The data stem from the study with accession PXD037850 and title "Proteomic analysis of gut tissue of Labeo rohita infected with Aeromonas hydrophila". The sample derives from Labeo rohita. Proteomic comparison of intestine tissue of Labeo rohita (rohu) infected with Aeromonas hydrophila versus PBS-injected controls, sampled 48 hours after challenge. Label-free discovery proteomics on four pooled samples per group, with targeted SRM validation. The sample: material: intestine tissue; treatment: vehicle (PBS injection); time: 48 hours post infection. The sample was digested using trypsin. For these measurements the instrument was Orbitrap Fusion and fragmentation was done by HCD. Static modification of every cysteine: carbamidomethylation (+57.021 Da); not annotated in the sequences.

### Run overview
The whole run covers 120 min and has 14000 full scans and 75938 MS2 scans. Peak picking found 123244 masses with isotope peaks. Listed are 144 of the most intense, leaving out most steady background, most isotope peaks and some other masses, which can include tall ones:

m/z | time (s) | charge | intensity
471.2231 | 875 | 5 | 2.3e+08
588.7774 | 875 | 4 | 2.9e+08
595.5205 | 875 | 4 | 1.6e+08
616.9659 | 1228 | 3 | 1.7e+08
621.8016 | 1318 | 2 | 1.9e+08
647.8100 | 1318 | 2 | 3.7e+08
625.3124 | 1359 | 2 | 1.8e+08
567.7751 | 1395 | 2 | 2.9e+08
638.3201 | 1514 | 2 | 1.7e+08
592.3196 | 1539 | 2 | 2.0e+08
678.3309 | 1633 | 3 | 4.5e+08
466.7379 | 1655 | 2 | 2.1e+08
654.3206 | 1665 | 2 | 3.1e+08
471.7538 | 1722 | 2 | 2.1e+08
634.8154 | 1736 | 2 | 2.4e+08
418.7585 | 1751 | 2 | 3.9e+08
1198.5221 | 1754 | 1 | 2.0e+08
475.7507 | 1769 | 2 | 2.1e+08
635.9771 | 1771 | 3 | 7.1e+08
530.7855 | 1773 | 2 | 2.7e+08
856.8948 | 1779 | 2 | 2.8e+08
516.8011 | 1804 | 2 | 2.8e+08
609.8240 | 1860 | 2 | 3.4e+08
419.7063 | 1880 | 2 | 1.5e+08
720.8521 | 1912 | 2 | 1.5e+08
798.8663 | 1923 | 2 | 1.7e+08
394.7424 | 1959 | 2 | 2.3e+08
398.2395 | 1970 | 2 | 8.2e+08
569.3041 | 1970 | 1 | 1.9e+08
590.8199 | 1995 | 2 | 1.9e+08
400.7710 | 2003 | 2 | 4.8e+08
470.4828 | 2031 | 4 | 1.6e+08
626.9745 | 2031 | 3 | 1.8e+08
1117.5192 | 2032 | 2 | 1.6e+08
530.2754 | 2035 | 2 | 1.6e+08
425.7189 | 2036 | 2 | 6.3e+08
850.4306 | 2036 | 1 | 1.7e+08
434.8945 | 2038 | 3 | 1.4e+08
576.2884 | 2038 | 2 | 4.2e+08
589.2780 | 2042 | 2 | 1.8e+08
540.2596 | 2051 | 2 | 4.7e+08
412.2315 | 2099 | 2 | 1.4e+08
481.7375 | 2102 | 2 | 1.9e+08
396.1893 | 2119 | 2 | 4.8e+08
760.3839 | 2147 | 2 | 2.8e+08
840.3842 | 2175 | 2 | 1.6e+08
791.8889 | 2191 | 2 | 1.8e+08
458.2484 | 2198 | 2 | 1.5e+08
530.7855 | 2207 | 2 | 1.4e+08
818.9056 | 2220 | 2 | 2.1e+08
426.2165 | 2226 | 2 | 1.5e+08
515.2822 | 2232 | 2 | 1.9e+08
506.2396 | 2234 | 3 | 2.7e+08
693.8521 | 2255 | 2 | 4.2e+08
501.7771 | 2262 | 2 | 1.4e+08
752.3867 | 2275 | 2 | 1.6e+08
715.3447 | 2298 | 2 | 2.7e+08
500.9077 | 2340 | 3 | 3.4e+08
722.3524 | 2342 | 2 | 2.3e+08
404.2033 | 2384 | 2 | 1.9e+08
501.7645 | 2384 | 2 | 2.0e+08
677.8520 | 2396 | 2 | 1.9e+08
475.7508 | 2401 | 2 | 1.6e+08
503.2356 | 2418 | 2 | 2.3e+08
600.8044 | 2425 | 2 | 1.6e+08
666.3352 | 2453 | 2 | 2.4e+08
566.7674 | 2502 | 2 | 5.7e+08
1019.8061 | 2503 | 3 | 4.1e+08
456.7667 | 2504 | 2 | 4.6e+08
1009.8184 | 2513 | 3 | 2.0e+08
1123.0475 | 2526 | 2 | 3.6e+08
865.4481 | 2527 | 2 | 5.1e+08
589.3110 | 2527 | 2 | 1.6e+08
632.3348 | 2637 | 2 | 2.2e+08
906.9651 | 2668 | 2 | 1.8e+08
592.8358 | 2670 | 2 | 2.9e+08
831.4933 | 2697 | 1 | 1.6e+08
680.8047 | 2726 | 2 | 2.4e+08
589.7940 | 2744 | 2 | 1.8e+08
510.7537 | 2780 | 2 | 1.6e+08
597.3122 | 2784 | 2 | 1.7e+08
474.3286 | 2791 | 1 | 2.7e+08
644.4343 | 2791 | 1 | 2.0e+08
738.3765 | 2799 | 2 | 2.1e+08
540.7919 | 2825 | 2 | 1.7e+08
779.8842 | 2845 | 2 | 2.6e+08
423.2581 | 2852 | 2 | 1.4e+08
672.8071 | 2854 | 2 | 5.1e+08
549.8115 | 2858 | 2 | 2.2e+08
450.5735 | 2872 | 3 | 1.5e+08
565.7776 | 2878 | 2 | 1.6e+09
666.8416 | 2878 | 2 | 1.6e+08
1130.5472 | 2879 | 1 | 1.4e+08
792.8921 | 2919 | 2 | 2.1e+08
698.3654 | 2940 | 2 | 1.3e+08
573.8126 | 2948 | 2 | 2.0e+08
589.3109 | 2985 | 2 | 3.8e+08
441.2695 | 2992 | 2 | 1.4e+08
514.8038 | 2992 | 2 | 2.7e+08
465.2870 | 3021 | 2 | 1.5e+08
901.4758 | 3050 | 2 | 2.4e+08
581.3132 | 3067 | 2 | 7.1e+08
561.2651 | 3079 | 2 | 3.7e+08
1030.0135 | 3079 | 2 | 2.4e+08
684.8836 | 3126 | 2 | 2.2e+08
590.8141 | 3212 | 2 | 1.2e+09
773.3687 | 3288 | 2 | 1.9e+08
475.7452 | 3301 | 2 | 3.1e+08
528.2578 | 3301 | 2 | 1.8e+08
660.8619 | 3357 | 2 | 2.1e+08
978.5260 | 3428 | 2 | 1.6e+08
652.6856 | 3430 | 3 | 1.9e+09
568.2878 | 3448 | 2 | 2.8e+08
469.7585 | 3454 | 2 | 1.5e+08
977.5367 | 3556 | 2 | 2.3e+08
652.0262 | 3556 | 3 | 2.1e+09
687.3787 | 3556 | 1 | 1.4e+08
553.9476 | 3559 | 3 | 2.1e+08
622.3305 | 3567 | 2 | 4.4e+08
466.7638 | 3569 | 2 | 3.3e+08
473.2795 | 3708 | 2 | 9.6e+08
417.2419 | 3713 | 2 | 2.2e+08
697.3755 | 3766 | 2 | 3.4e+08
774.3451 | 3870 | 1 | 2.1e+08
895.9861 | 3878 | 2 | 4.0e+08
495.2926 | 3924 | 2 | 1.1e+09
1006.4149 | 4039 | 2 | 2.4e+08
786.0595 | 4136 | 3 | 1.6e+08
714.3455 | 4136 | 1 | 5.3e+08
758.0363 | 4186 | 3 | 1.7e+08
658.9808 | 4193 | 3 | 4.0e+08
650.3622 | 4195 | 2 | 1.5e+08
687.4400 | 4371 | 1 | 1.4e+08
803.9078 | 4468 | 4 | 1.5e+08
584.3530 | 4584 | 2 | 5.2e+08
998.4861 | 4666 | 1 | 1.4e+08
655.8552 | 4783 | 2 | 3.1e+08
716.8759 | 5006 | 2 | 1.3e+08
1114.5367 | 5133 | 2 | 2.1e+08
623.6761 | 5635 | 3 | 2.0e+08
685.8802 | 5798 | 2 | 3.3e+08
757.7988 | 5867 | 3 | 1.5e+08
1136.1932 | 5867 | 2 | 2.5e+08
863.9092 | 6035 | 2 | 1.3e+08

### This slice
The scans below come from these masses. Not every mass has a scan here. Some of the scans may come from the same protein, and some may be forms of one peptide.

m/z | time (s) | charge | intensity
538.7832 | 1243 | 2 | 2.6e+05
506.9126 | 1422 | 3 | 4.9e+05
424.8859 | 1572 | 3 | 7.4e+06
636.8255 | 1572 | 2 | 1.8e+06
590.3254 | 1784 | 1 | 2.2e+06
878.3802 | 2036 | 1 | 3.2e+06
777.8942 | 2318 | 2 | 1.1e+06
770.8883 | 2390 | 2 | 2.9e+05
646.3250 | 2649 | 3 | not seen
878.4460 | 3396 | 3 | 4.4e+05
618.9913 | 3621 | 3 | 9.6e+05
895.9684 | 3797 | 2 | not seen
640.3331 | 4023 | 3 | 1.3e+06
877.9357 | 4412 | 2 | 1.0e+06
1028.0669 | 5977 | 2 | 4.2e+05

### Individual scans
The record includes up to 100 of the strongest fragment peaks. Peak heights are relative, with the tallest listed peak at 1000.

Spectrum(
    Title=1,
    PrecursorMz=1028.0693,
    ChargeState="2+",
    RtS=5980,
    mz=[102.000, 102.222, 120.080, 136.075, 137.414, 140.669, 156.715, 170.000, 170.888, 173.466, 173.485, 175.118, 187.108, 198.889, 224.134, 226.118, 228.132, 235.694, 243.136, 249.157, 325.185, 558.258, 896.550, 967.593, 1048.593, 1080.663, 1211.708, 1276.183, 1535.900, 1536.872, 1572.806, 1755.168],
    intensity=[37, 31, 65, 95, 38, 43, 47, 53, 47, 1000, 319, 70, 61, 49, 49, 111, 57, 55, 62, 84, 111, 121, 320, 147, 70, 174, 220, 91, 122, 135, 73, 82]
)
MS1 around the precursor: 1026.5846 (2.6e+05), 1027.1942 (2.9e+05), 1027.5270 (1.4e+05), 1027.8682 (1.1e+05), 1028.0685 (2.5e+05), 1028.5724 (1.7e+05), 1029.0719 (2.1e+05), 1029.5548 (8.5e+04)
Peaks accounted for: 175.118: y1 +R; 896.550: y8; 967.593: y9 +A; 1080.663: y10 +L; 1211.708: y11 +M; 1535.900: y14 +PQV; 249.157: a2; 325.185: PQV internal; 136.075: Y immonium
Proposed peptides:
* IYQDPQVMLAPLVDIALR (probable, 90%)

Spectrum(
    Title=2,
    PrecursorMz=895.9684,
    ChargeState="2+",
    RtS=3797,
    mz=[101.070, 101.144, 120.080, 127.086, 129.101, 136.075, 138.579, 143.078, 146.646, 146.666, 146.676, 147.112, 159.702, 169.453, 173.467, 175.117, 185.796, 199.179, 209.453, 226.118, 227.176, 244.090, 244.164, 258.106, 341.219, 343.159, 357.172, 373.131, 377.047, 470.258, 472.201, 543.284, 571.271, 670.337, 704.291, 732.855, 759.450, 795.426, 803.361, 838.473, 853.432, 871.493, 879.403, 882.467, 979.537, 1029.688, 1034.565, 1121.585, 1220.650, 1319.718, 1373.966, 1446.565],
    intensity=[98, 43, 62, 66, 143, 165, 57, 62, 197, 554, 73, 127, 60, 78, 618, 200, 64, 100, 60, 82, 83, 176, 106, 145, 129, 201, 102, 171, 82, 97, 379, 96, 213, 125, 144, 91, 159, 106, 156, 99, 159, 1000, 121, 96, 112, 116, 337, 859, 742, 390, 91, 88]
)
Peaks accounted for: 175.117: y1 +R; 871.493: y8; 1034.565: y9 +Y; 1121.585: y10 +S; 1220.650: y11 +V; 1319.718: y12 +V; 343.159: b3 +VDQ; 472.201: b4 +E; 571.271: b5 +V; 670.337: b6 +V; 244.090: DQ internal; 258.106: QE internal; 357.172: QEV internal; 373.131: DQE internal; 101.070: Q immonium; 136.075: Y immonium
Proposed peptides:
* VDQEVVSYPGQTVTLR (probable, 90%)

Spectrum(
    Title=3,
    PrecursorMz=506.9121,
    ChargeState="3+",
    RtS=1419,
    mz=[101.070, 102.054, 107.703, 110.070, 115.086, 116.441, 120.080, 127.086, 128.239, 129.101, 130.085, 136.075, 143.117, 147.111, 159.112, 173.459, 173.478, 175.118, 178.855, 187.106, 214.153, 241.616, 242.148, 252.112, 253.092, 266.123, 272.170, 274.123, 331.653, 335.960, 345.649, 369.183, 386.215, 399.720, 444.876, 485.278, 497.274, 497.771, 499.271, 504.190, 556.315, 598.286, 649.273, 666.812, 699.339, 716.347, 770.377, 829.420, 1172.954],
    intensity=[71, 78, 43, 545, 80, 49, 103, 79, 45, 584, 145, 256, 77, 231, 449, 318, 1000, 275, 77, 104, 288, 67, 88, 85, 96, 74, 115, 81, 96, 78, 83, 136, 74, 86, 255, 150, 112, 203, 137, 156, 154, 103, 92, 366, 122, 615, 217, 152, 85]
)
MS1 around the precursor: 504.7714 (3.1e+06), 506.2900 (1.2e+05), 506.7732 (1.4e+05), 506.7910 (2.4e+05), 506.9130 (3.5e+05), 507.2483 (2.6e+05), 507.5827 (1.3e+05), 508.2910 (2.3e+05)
Peaks accounted for: 175.118: y1 +R; 272.170: y2 +P; 386.215: y3 +N; 485.278: y4 +V; 556.315: y5 +A; 716.347: y6 +C; 598.286: y10^2; 666.812: y11^2 +H; 444.876: y11^3; 187.106: b2 +SV; 345.649: b6^2; 369.183: y3-NH3; 159.112: a2; 504.190: HDNH internal; 110.070: H immonium
Proposed peptides:
* SVHDNHLCAVNPR (confident, 99%)

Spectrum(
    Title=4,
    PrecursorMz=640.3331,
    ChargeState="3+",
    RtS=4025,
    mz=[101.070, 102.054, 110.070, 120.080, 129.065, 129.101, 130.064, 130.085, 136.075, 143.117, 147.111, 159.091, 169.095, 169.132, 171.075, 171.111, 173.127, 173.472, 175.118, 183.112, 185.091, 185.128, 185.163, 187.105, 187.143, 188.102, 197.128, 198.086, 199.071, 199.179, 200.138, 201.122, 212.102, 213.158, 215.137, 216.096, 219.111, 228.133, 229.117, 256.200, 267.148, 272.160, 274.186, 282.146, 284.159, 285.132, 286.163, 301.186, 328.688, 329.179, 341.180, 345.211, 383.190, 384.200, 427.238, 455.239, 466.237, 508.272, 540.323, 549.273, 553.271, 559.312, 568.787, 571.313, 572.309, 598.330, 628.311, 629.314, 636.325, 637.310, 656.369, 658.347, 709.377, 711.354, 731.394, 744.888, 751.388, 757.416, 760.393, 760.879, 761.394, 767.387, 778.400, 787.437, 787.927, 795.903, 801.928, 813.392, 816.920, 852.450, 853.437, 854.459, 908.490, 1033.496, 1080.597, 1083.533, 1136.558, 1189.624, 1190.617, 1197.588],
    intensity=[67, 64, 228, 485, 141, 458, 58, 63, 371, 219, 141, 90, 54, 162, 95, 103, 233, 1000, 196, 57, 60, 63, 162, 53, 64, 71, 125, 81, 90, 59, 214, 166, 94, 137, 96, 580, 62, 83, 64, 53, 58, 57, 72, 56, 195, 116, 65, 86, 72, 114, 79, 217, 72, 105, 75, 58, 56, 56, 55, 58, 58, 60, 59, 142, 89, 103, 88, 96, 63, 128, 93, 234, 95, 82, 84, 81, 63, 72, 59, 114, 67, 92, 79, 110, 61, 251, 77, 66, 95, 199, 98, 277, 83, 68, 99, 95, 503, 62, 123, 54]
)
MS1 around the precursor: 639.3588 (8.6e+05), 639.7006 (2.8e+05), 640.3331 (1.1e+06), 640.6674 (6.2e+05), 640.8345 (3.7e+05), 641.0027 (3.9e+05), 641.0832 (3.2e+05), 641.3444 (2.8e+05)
Peaks accounted for: 147.111: y1 +K; 345.211: y3 +PT; 508.272: y4 +Y; 778.400: y7 +GVN; 1136.558: y10 +PNF; 568.787: y10^2; 637.310: y11^2 +H; 760.393: y13^2 +VF; 795.903: y14^2 +A; 852.450: y15^2 +I; 216.096: b2 +TN; 329.179: b3 +I; 129.101: y1-H2O; 130.085: y1-NH3; 628.311: y11-H2O^2; 751.388: y13-H2O^2; 198.086: b2-H2O; 199.071: b2-NH3; 383.190: b4-NH3; 629.314: b6-NH3; 188.102: a2; 301.186: a3; 384.200: VFH internal; 455.239: AVFH internal; 110.070: H immonium; 120.080: F immonium; 136.075: Y immonium
Proposed peptides:
* TNIAVFHPNFGVNYPTK (confident, 99%)

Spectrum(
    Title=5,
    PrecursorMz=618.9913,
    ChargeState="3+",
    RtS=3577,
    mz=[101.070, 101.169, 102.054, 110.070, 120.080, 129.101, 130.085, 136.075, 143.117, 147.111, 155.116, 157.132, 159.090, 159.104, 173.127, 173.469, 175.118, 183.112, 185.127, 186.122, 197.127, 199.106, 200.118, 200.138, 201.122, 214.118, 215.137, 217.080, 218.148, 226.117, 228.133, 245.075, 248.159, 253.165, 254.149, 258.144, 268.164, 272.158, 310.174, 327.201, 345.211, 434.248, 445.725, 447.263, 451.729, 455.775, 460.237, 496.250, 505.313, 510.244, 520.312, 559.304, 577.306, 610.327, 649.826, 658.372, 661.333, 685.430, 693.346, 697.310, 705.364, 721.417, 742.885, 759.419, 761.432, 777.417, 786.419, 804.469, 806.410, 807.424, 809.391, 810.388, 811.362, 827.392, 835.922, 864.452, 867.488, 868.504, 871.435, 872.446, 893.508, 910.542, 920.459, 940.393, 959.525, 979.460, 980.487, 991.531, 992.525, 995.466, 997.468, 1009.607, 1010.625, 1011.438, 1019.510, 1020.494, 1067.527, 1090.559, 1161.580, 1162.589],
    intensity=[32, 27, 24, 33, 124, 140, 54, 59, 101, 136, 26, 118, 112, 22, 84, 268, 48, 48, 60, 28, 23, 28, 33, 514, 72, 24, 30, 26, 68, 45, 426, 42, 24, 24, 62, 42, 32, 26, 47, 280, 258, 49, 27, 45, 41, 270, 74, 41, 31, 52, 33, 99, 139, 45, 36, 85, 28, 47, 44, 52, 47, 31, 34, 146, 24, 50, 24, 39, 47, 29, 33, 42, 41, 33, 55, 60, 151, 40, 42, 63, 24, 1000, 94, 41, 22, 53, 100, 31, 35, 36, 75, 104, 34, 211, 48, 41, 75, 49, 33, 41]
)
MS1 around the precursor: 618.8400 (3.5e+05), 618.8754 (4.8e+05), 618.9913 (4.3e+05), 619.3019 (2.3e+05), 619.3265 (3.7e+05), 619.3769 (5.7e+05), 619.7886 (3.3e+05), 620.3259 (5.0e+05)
Peaks accounted for: 147.111: y1 +K; 248.159: y2 +T; 345.211: y3 +P; 460.237: y4 +D; 559.304: y5 +V; 658.372: y6 +V; 759.419: y7 +T; 959.525: y9 +TV; 649.826: y12^2 +HDS; 693.346: y13^2 +S; 742.885: y14^2 +V; 835.922: y15^2 +W; 871.435: y16^2 +A; 185.127: b2 +LA; 809.391: b7; 997.468: b9 +ST; 129.101: y1-H2O; 130.085: y1-NH3; 327.201: y3-H2O; 979.460: b9-H2O; 157.132: a2; 510.244: WVSH internal; 110.070: H immonium; 159.090: W immonium
Proposed peptides:
* LAWVSHDSTVTVVDPTK (confident, 99%)

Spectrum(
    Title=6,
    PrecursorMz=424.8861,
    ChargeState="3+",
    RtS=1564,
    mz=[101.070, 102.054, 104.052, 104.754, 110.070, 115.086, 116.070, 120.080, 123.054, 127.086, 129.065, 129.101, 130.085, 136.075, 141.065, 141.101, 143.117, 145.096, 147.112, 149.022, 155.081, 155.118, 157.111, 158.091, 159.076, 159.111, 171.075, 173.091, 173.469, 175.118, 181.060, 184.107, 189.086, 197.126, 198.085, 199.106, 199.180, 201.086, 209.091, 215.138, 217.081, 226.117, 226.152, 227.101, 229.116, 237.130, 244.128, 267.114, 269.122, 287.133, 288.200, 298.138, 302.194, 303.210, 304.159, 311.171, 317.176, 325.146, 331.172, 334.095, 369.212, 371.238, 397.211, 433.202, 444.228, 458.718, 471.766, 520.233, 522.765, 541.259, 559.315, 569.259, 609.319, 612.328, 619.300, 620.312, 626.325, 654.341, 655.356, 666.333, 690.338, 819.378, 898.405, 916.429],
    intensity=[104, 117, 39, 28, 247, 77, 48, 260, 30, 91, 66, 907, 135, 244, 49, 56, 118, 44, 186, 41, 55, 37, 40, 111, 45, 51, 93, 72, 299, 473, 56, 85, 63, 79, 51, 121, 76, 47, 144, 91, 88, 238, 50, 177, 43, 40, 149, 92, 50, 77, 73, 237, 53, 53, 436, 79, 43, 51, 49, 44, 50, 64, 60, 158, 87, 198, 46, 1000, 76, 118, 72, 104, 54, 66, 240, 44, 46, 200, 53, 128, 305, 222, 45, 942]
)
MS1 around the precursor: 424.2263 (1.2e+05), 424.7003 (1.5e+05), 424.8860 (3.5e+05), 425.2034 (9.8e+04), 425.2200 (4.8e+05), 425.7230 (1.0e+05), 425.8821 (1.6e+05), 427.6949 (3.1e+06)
Peaks accounted for: 175.118: y1 +R; 304.159: y2 +E; 433.202: y3 +E; 520.233: y4 +S; 619.300: y5 +V; 690.338: y6 +A; 819.378: y7 +E; 916.429: y8 +P; 458.718: y8^2; 522.765: y9^2 +K; 229.116: b2 +ID; 654.341: b6; 158.091: y1-NH3; 287.133: y2-NH3; 173.091: EA-CO internal; 189.086: SE-CO internal; 199.106: PE-CO internal; 201.086: EA internal; 209.091: PE-H2O internal; 217.081: SE internal; 226.152: KP internal; 227.101: PE internal; 244.128: DK internal; 298.138: PEA internal; 102.054: E immonium
Proposed peptides:
* IDKPEAVSEER (confident, 99%)

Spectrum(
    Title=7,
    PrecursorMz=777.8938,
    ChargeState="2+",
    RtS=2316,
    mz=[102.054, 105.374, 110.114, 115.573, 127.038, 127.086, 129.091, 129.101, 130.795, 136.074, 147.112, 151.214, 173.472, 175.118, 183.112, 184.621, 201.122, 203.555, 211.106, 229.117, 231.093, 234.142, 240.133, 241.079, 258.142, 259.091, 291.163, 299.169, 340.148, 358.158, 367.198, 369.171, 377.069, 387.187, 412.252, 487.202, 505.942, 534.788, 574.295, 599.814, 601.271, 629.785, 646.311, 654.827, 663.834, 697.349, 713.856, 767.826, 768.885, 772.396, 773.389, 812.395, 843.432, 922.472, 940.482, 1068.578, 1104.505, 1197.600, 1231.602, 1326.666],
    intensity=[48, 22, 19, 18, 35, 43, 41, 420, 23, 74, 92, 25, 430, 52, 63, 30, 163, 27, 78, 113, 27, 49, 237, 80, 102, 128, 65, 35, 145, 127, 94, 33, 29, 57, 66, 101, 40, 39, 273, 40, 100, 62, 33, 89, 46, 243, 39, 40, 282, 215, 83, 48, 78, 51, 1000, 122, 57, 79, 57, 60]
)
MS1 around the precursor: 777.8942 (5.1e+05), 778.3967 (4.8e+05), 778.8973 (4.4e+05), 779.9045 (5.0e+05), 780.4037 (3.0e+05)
Peaks accounted for: 147.112: y1 +K; 234.142: y2 +S; 291.163: y3 +G; 574.295: y5 +PW; 772.396: y7 +PT; 843.432: y8 +A; 940.482: y9 +P; 1068.578: y10 +K; 534.788: y10^2; 1326.666: y12 +EE; 663.834: y12^2; 229.117: b2 +EV; 358.158: b3 +E; 487.202: b4 +E; 129.101: y1-H2O; 922.472: y9-H2O; 654.827: y12-H2O^2; 211.106: b2-H2O; 340.148: b3-H2O; 102.054: a1; 201.122: a2; 768.885: prec-H2O^2; 240.133: EK-H2O internal; 241.079: EE-H2O internal; 258.142: EK internal; 259.091: EE internal; 367.198: PAPT internal; 387.187: EEK internal
Proposed peptides:
* EVEEKPAPTPWGSK (confident, 99%)

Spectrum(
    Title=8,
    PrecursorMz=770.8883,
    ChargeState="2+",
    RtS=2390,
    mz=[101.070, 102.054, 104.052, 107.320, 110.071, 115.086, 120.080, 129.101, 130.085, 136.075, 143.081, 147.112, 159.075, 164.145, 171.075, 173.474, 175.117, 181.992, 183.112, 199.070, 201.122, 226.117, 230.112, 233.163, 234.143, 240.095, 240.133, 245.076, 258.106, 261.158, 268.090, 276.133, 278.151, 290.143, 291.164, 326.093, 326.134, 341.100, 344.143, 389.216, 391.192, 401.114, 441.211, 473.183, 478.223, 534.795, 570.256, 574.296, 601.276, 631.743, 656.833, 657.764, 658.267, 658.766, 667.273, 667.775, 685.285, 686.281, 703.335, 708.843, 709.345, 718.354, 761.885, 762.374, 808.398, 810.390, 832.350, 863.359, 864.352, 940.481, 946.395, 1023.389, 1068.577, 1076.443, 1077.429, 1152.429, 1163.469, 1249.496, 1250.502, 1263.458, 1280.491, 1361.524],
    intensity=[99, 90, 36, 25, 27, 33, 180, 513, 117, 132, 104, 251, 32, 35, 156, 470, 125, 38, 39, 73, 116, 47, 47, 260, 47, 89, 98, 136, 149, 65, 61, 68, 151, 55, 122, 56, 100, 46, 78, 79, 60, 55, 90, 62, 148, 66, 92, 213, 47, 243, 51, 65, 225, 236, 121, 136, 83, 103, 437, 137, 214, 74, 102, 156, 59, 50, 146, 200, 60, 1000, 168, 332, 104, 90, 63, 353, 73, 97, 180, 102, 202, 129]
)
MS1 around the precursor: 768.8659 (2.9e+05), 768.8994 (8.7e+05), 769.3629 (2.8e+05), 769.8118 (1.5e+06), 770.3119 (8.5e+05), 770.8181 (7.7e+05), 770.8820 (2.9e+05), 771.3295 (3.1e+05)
Peaks accounted for: 147.112: y1 +K; 234.143: y2 +S; 291.164: y3 +G; 574.296: y5 +PW; 940.481: y9; 1068.577: y10 +K; 534.795: y10^2; 344.143: b3 +EVD; 473.183: b4 +E; 601.276: b5 +K; 129.101: y1-H2O; 130.085: y1-NH3; 326.134: b3-H2O; 102.054: a1; 201.122: a2
Proposed peptides:
* EVDEKPAPTPWGSK (confident, 99%)

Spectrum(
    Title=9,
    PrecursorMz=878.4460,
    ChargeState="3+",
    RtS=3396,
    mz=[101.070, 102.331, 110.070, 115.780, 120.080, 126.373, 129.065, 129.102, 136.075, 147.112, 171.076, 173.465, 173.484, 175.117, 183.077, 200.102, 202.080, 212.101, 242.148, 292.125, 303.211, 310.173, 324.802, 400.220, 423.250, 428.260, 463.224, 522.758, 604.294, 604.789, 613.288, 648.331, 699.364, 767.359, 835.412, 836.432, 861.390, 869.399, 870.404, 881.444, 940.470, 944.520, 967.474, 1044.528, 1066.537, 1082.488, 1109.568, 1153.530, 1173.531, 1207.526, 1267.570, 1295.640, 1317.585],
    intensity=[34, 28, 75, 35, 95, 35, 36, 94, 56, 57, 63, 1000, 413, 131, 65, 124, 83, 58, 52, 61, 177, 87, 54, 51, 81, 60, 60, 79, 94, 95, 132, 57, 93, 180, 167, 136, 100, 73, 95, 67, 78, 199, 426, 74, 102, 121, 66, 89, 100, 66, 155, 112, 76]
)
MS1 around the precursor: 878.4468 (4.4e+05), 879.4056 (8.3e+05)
Peaks accounted for: 175.117: y1 +R; 303.211: y2 +K; 604.294: y5 +EGD; 767.359: y6 +Y; 967.474: y8 +SI; 1066.537: y9 +V; 1295.640: y11 +TQ; 648.331: y11^2; 202.080: b2 +NS; 613.288: b11^2; 101.070: Q immonium; 110.070: H immonium; 136.075: Y immonium
Proposed peptides:
* NSTLETLHQNSITQVSIYEGDKR (probable, 90%)

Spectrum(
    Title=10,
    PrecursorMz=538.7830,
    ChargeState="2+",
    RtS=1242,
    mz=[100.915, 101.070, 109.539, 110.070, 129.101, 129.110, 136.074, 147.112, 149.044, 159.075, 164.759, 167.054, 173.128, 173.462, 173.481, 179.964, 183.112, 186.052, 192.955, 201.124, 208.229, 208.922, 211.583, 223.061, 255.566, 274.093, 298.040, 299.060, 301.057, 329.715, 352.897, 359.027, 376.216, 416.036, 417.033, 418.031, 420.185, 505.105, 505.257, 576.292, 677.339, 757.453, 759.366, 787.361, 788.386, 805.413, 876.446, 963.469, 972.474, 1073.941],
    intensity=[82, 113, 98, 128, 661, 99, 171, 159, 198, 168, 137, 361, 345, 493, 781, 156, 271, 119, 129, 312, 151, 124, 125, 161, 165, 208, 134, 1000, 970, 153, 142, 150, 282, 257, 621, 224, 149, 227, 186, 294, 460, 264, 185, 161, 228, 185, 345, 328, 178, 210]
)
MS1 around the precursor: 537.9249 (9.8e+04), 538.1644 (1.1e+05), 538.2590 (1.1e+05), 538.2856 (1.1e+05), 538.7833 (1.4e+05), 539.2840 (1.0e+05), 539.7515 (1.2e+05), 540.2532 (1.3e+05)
Peaks accounted for: 147.112: y1 +K; 376.216: y3 +TQ; 505.257: y4 +E; 576.292: y5 +A; 677.339: y6 +T; 805.413: y7 +Q; 876.446: y8 +A; 963.469: y9 +S; 201.124: b2 +LS; 129.101: y1-H2O; 788.386: y7-NH3; 183.112: b2-H2O; 173.128: a2; 101.070: Q immonium
Proposed peptides:
* LSAQTAETQK (confident, 99%)

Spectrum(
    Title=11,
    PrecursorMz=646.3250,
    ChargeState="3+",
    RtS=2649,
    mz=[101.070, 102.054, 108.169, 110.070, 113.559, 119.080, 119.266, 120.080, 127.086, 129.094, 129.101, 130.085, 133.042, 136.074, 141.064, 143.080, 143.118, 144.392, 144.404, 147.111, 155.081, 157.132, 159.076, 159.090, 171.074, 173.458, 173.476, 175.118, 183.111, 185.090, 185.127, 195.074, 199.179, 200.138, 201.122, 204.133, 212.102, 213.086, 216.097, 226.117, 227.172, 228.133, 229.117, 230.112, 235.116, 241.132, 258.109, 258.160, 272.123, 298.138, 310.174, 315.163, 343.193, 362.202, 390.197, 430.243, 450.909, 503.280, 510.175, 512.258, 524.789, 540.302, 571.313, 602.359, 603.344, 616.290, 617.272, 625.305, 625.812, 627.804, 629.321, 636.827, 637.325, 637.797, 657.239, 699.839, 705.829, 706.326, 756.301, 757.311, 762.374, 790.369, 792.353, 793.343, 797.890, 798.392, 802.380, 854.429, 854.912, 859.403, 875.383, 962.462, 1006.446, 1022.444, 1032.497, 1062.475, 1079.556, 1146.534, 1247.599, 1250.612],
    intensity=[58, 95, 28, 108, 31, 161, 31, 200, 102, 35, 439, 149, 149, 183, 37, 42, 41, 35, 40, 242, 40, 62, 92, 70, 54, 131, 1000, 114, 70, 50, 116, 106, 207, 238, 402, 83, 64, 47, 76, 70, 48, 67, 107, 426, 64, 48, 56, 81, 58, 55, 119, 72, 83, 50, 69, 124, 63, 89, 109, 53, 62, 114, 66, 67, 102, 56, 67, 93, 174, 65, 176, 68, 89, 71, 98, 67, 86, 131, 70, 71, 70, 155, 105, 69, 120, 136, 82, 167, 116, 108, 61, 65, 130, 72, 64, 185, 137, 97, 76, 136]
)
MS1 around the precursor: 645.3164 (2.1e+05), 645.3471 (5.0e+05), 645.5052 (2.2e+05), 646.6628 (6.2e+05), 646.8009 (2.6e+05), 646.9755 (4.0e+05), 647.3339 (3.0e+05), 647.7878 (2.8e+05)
Peaks accounted for: 147.111: y1 +K; 310.174: y2 +Y; 1250.612: y10; 625.812: y10^2; 705.829: y11^2 +C; 762.374: y12^2 +L; 797.890: y13^2 +A; 854.429: y14^2 +I; 230.112: b2 +TQ; 343.193: b3 +I; 129.101: y1-H2O; 130.085: y1-NH3; 212.102: b2-H2O; 213.086: b2-NH3; 101.070: Q immonium; 102.054: E immonium; 110.070: H immonium; 133.042: C(cam) immonium; 136.074: Y immonium; 706.326: y11^2 iso1; 798.392: y13^2 iso1
Proposed peptides:
* TQIALCPNNHEVHIYK (probable, 90%)
Further peaks fit a co-eluting peptide: HPDCFVCTECEENLK, charge 3, m/z 646.60; its peaks: 235.116: b2; 503.280: y4; 510.175: b4; 657.239: b5; 792.353: y6; 1022.444: y8

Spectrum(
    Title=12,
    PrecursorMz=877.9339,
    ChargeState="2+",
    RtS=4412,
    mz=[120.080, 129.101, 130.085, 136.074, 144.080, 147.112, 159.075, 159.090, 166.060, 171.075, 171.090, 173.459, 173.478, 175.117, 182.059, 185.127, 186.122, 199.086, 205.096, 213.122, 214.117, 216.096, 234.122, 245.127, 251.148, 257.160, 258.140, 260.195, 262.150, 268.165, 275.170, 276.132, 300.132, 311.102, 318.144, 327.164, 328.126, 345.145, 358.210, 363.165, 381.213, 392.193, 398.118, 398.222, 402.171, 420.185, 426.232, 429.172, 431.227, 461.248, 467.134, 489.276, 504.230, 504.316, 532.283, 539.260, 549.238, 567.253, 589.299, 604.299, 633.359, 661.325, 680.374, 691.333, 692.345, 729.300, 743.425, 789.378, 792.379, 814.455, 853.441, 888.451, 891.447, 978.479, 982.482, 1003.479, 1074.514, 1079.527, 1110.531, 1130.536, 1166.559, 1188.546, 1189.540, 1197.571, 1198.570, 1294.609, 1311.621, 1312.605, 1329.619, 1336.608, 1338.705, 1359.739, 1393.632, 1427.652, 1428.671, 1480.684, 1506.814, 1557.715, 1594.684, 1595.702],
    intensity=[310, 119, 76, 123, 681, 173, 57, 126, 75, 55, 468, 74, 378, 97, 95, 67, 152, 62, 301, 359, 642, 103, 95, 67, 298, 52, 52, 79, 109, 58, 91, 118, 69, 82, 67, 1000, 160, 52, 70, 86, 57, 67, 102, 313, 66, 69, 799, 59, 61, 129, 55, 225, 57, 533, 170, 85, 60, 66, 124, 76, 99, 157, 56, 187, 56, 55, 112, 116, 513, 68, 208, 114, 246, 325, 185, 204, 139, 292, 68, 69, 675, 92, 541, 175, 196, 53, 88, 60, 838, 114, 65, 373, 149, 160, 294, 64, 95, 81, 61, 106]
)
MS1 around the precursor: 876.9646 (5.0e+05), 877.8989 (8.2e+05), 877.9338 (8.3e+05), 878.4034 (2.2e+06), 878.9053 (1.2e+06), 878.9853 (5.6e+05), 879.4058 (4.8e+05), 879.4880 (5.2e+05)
Peaks accounted for: no ion series assigned
Proposed peptides: no reliable match

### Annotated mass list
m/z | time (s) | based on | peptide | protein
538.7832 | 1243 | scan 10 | LSAQTAETQK | General vesicular transport factor p115 (A0A498NY54)
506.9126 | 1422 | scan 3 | SVHDNHLCAVNPR | General vesicular transport factor p115 (A0A498NY54)
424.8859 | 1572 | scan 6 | IDKPEAVSEER | small monomeric GTPase (A0A498LDZ5)
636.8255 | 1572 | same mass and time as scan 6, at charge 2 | IDKPEAVSEER | small monomeric GTPase (A0A498LDZ5)
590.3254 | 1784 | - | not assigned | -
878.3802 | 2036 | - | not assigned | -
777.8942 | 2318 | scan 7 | EVEEKPAPTPWGSK | Actin-related 2 3 complex subunit 1A (A0A498MF51)
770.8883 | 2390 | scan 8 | EVDEKPAPTPWGSK | Actin-related 2 3 complex subunit 1A (A0A498MF51)
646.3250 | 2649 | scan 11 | TQIALCPNNHEVHIYK | Actin-related 2 3 complex subunit 1A (A0A498MF51)
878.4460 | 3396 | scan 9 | NSTLETLHQNSITQVSIYEGDKR | Actin-related 2 3 complex subunit 1A (A0A498MF51)
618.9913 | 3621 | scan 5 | LAWVSHDSTVTVVDPTK | Actin-related 2 3 complex subunit 1A (A0A498MF51)
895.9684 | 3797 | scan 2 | VDQEVVSYPGQTVTLR | Nectin cell adhesion molecule 3 (A0A498LBT3)
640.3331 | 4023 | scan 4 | TNIAVFHPNFGVNYPTK | Nectin cell adhesion molecule 3 (A0A498LBT3)
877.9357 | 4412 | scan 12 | not assigned | -
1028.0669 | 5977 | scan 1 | IYQDPQVMLAPLVDIALR | Phosphoglucomutase-1 (A0A498NUJ2)

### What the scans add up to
- Scans 2 and 4: 2 peptides of Nectin cell adhesion molecule 3 (ROHU_012607, A0A498LBT3). These scans cover residues 43-58 and 84-100 of its 523 residues.
- Scans 3 and 10: 2 peptides of General vesicular transport factor p115 (ROHU_014100, A0A498NY54). These scans cover residues 1208-1217 and 1325-1337 of its 1715 residues.
- Scans 5, 7, 8, 9 and 11: 5 peptides of Actin-related 2 3 complex subunit 1A (ROHU_027733, A0A498MF51). These scans cover residues 210-223, 254-270, 351-373, 418-433 and 572-585 of its 758 residues.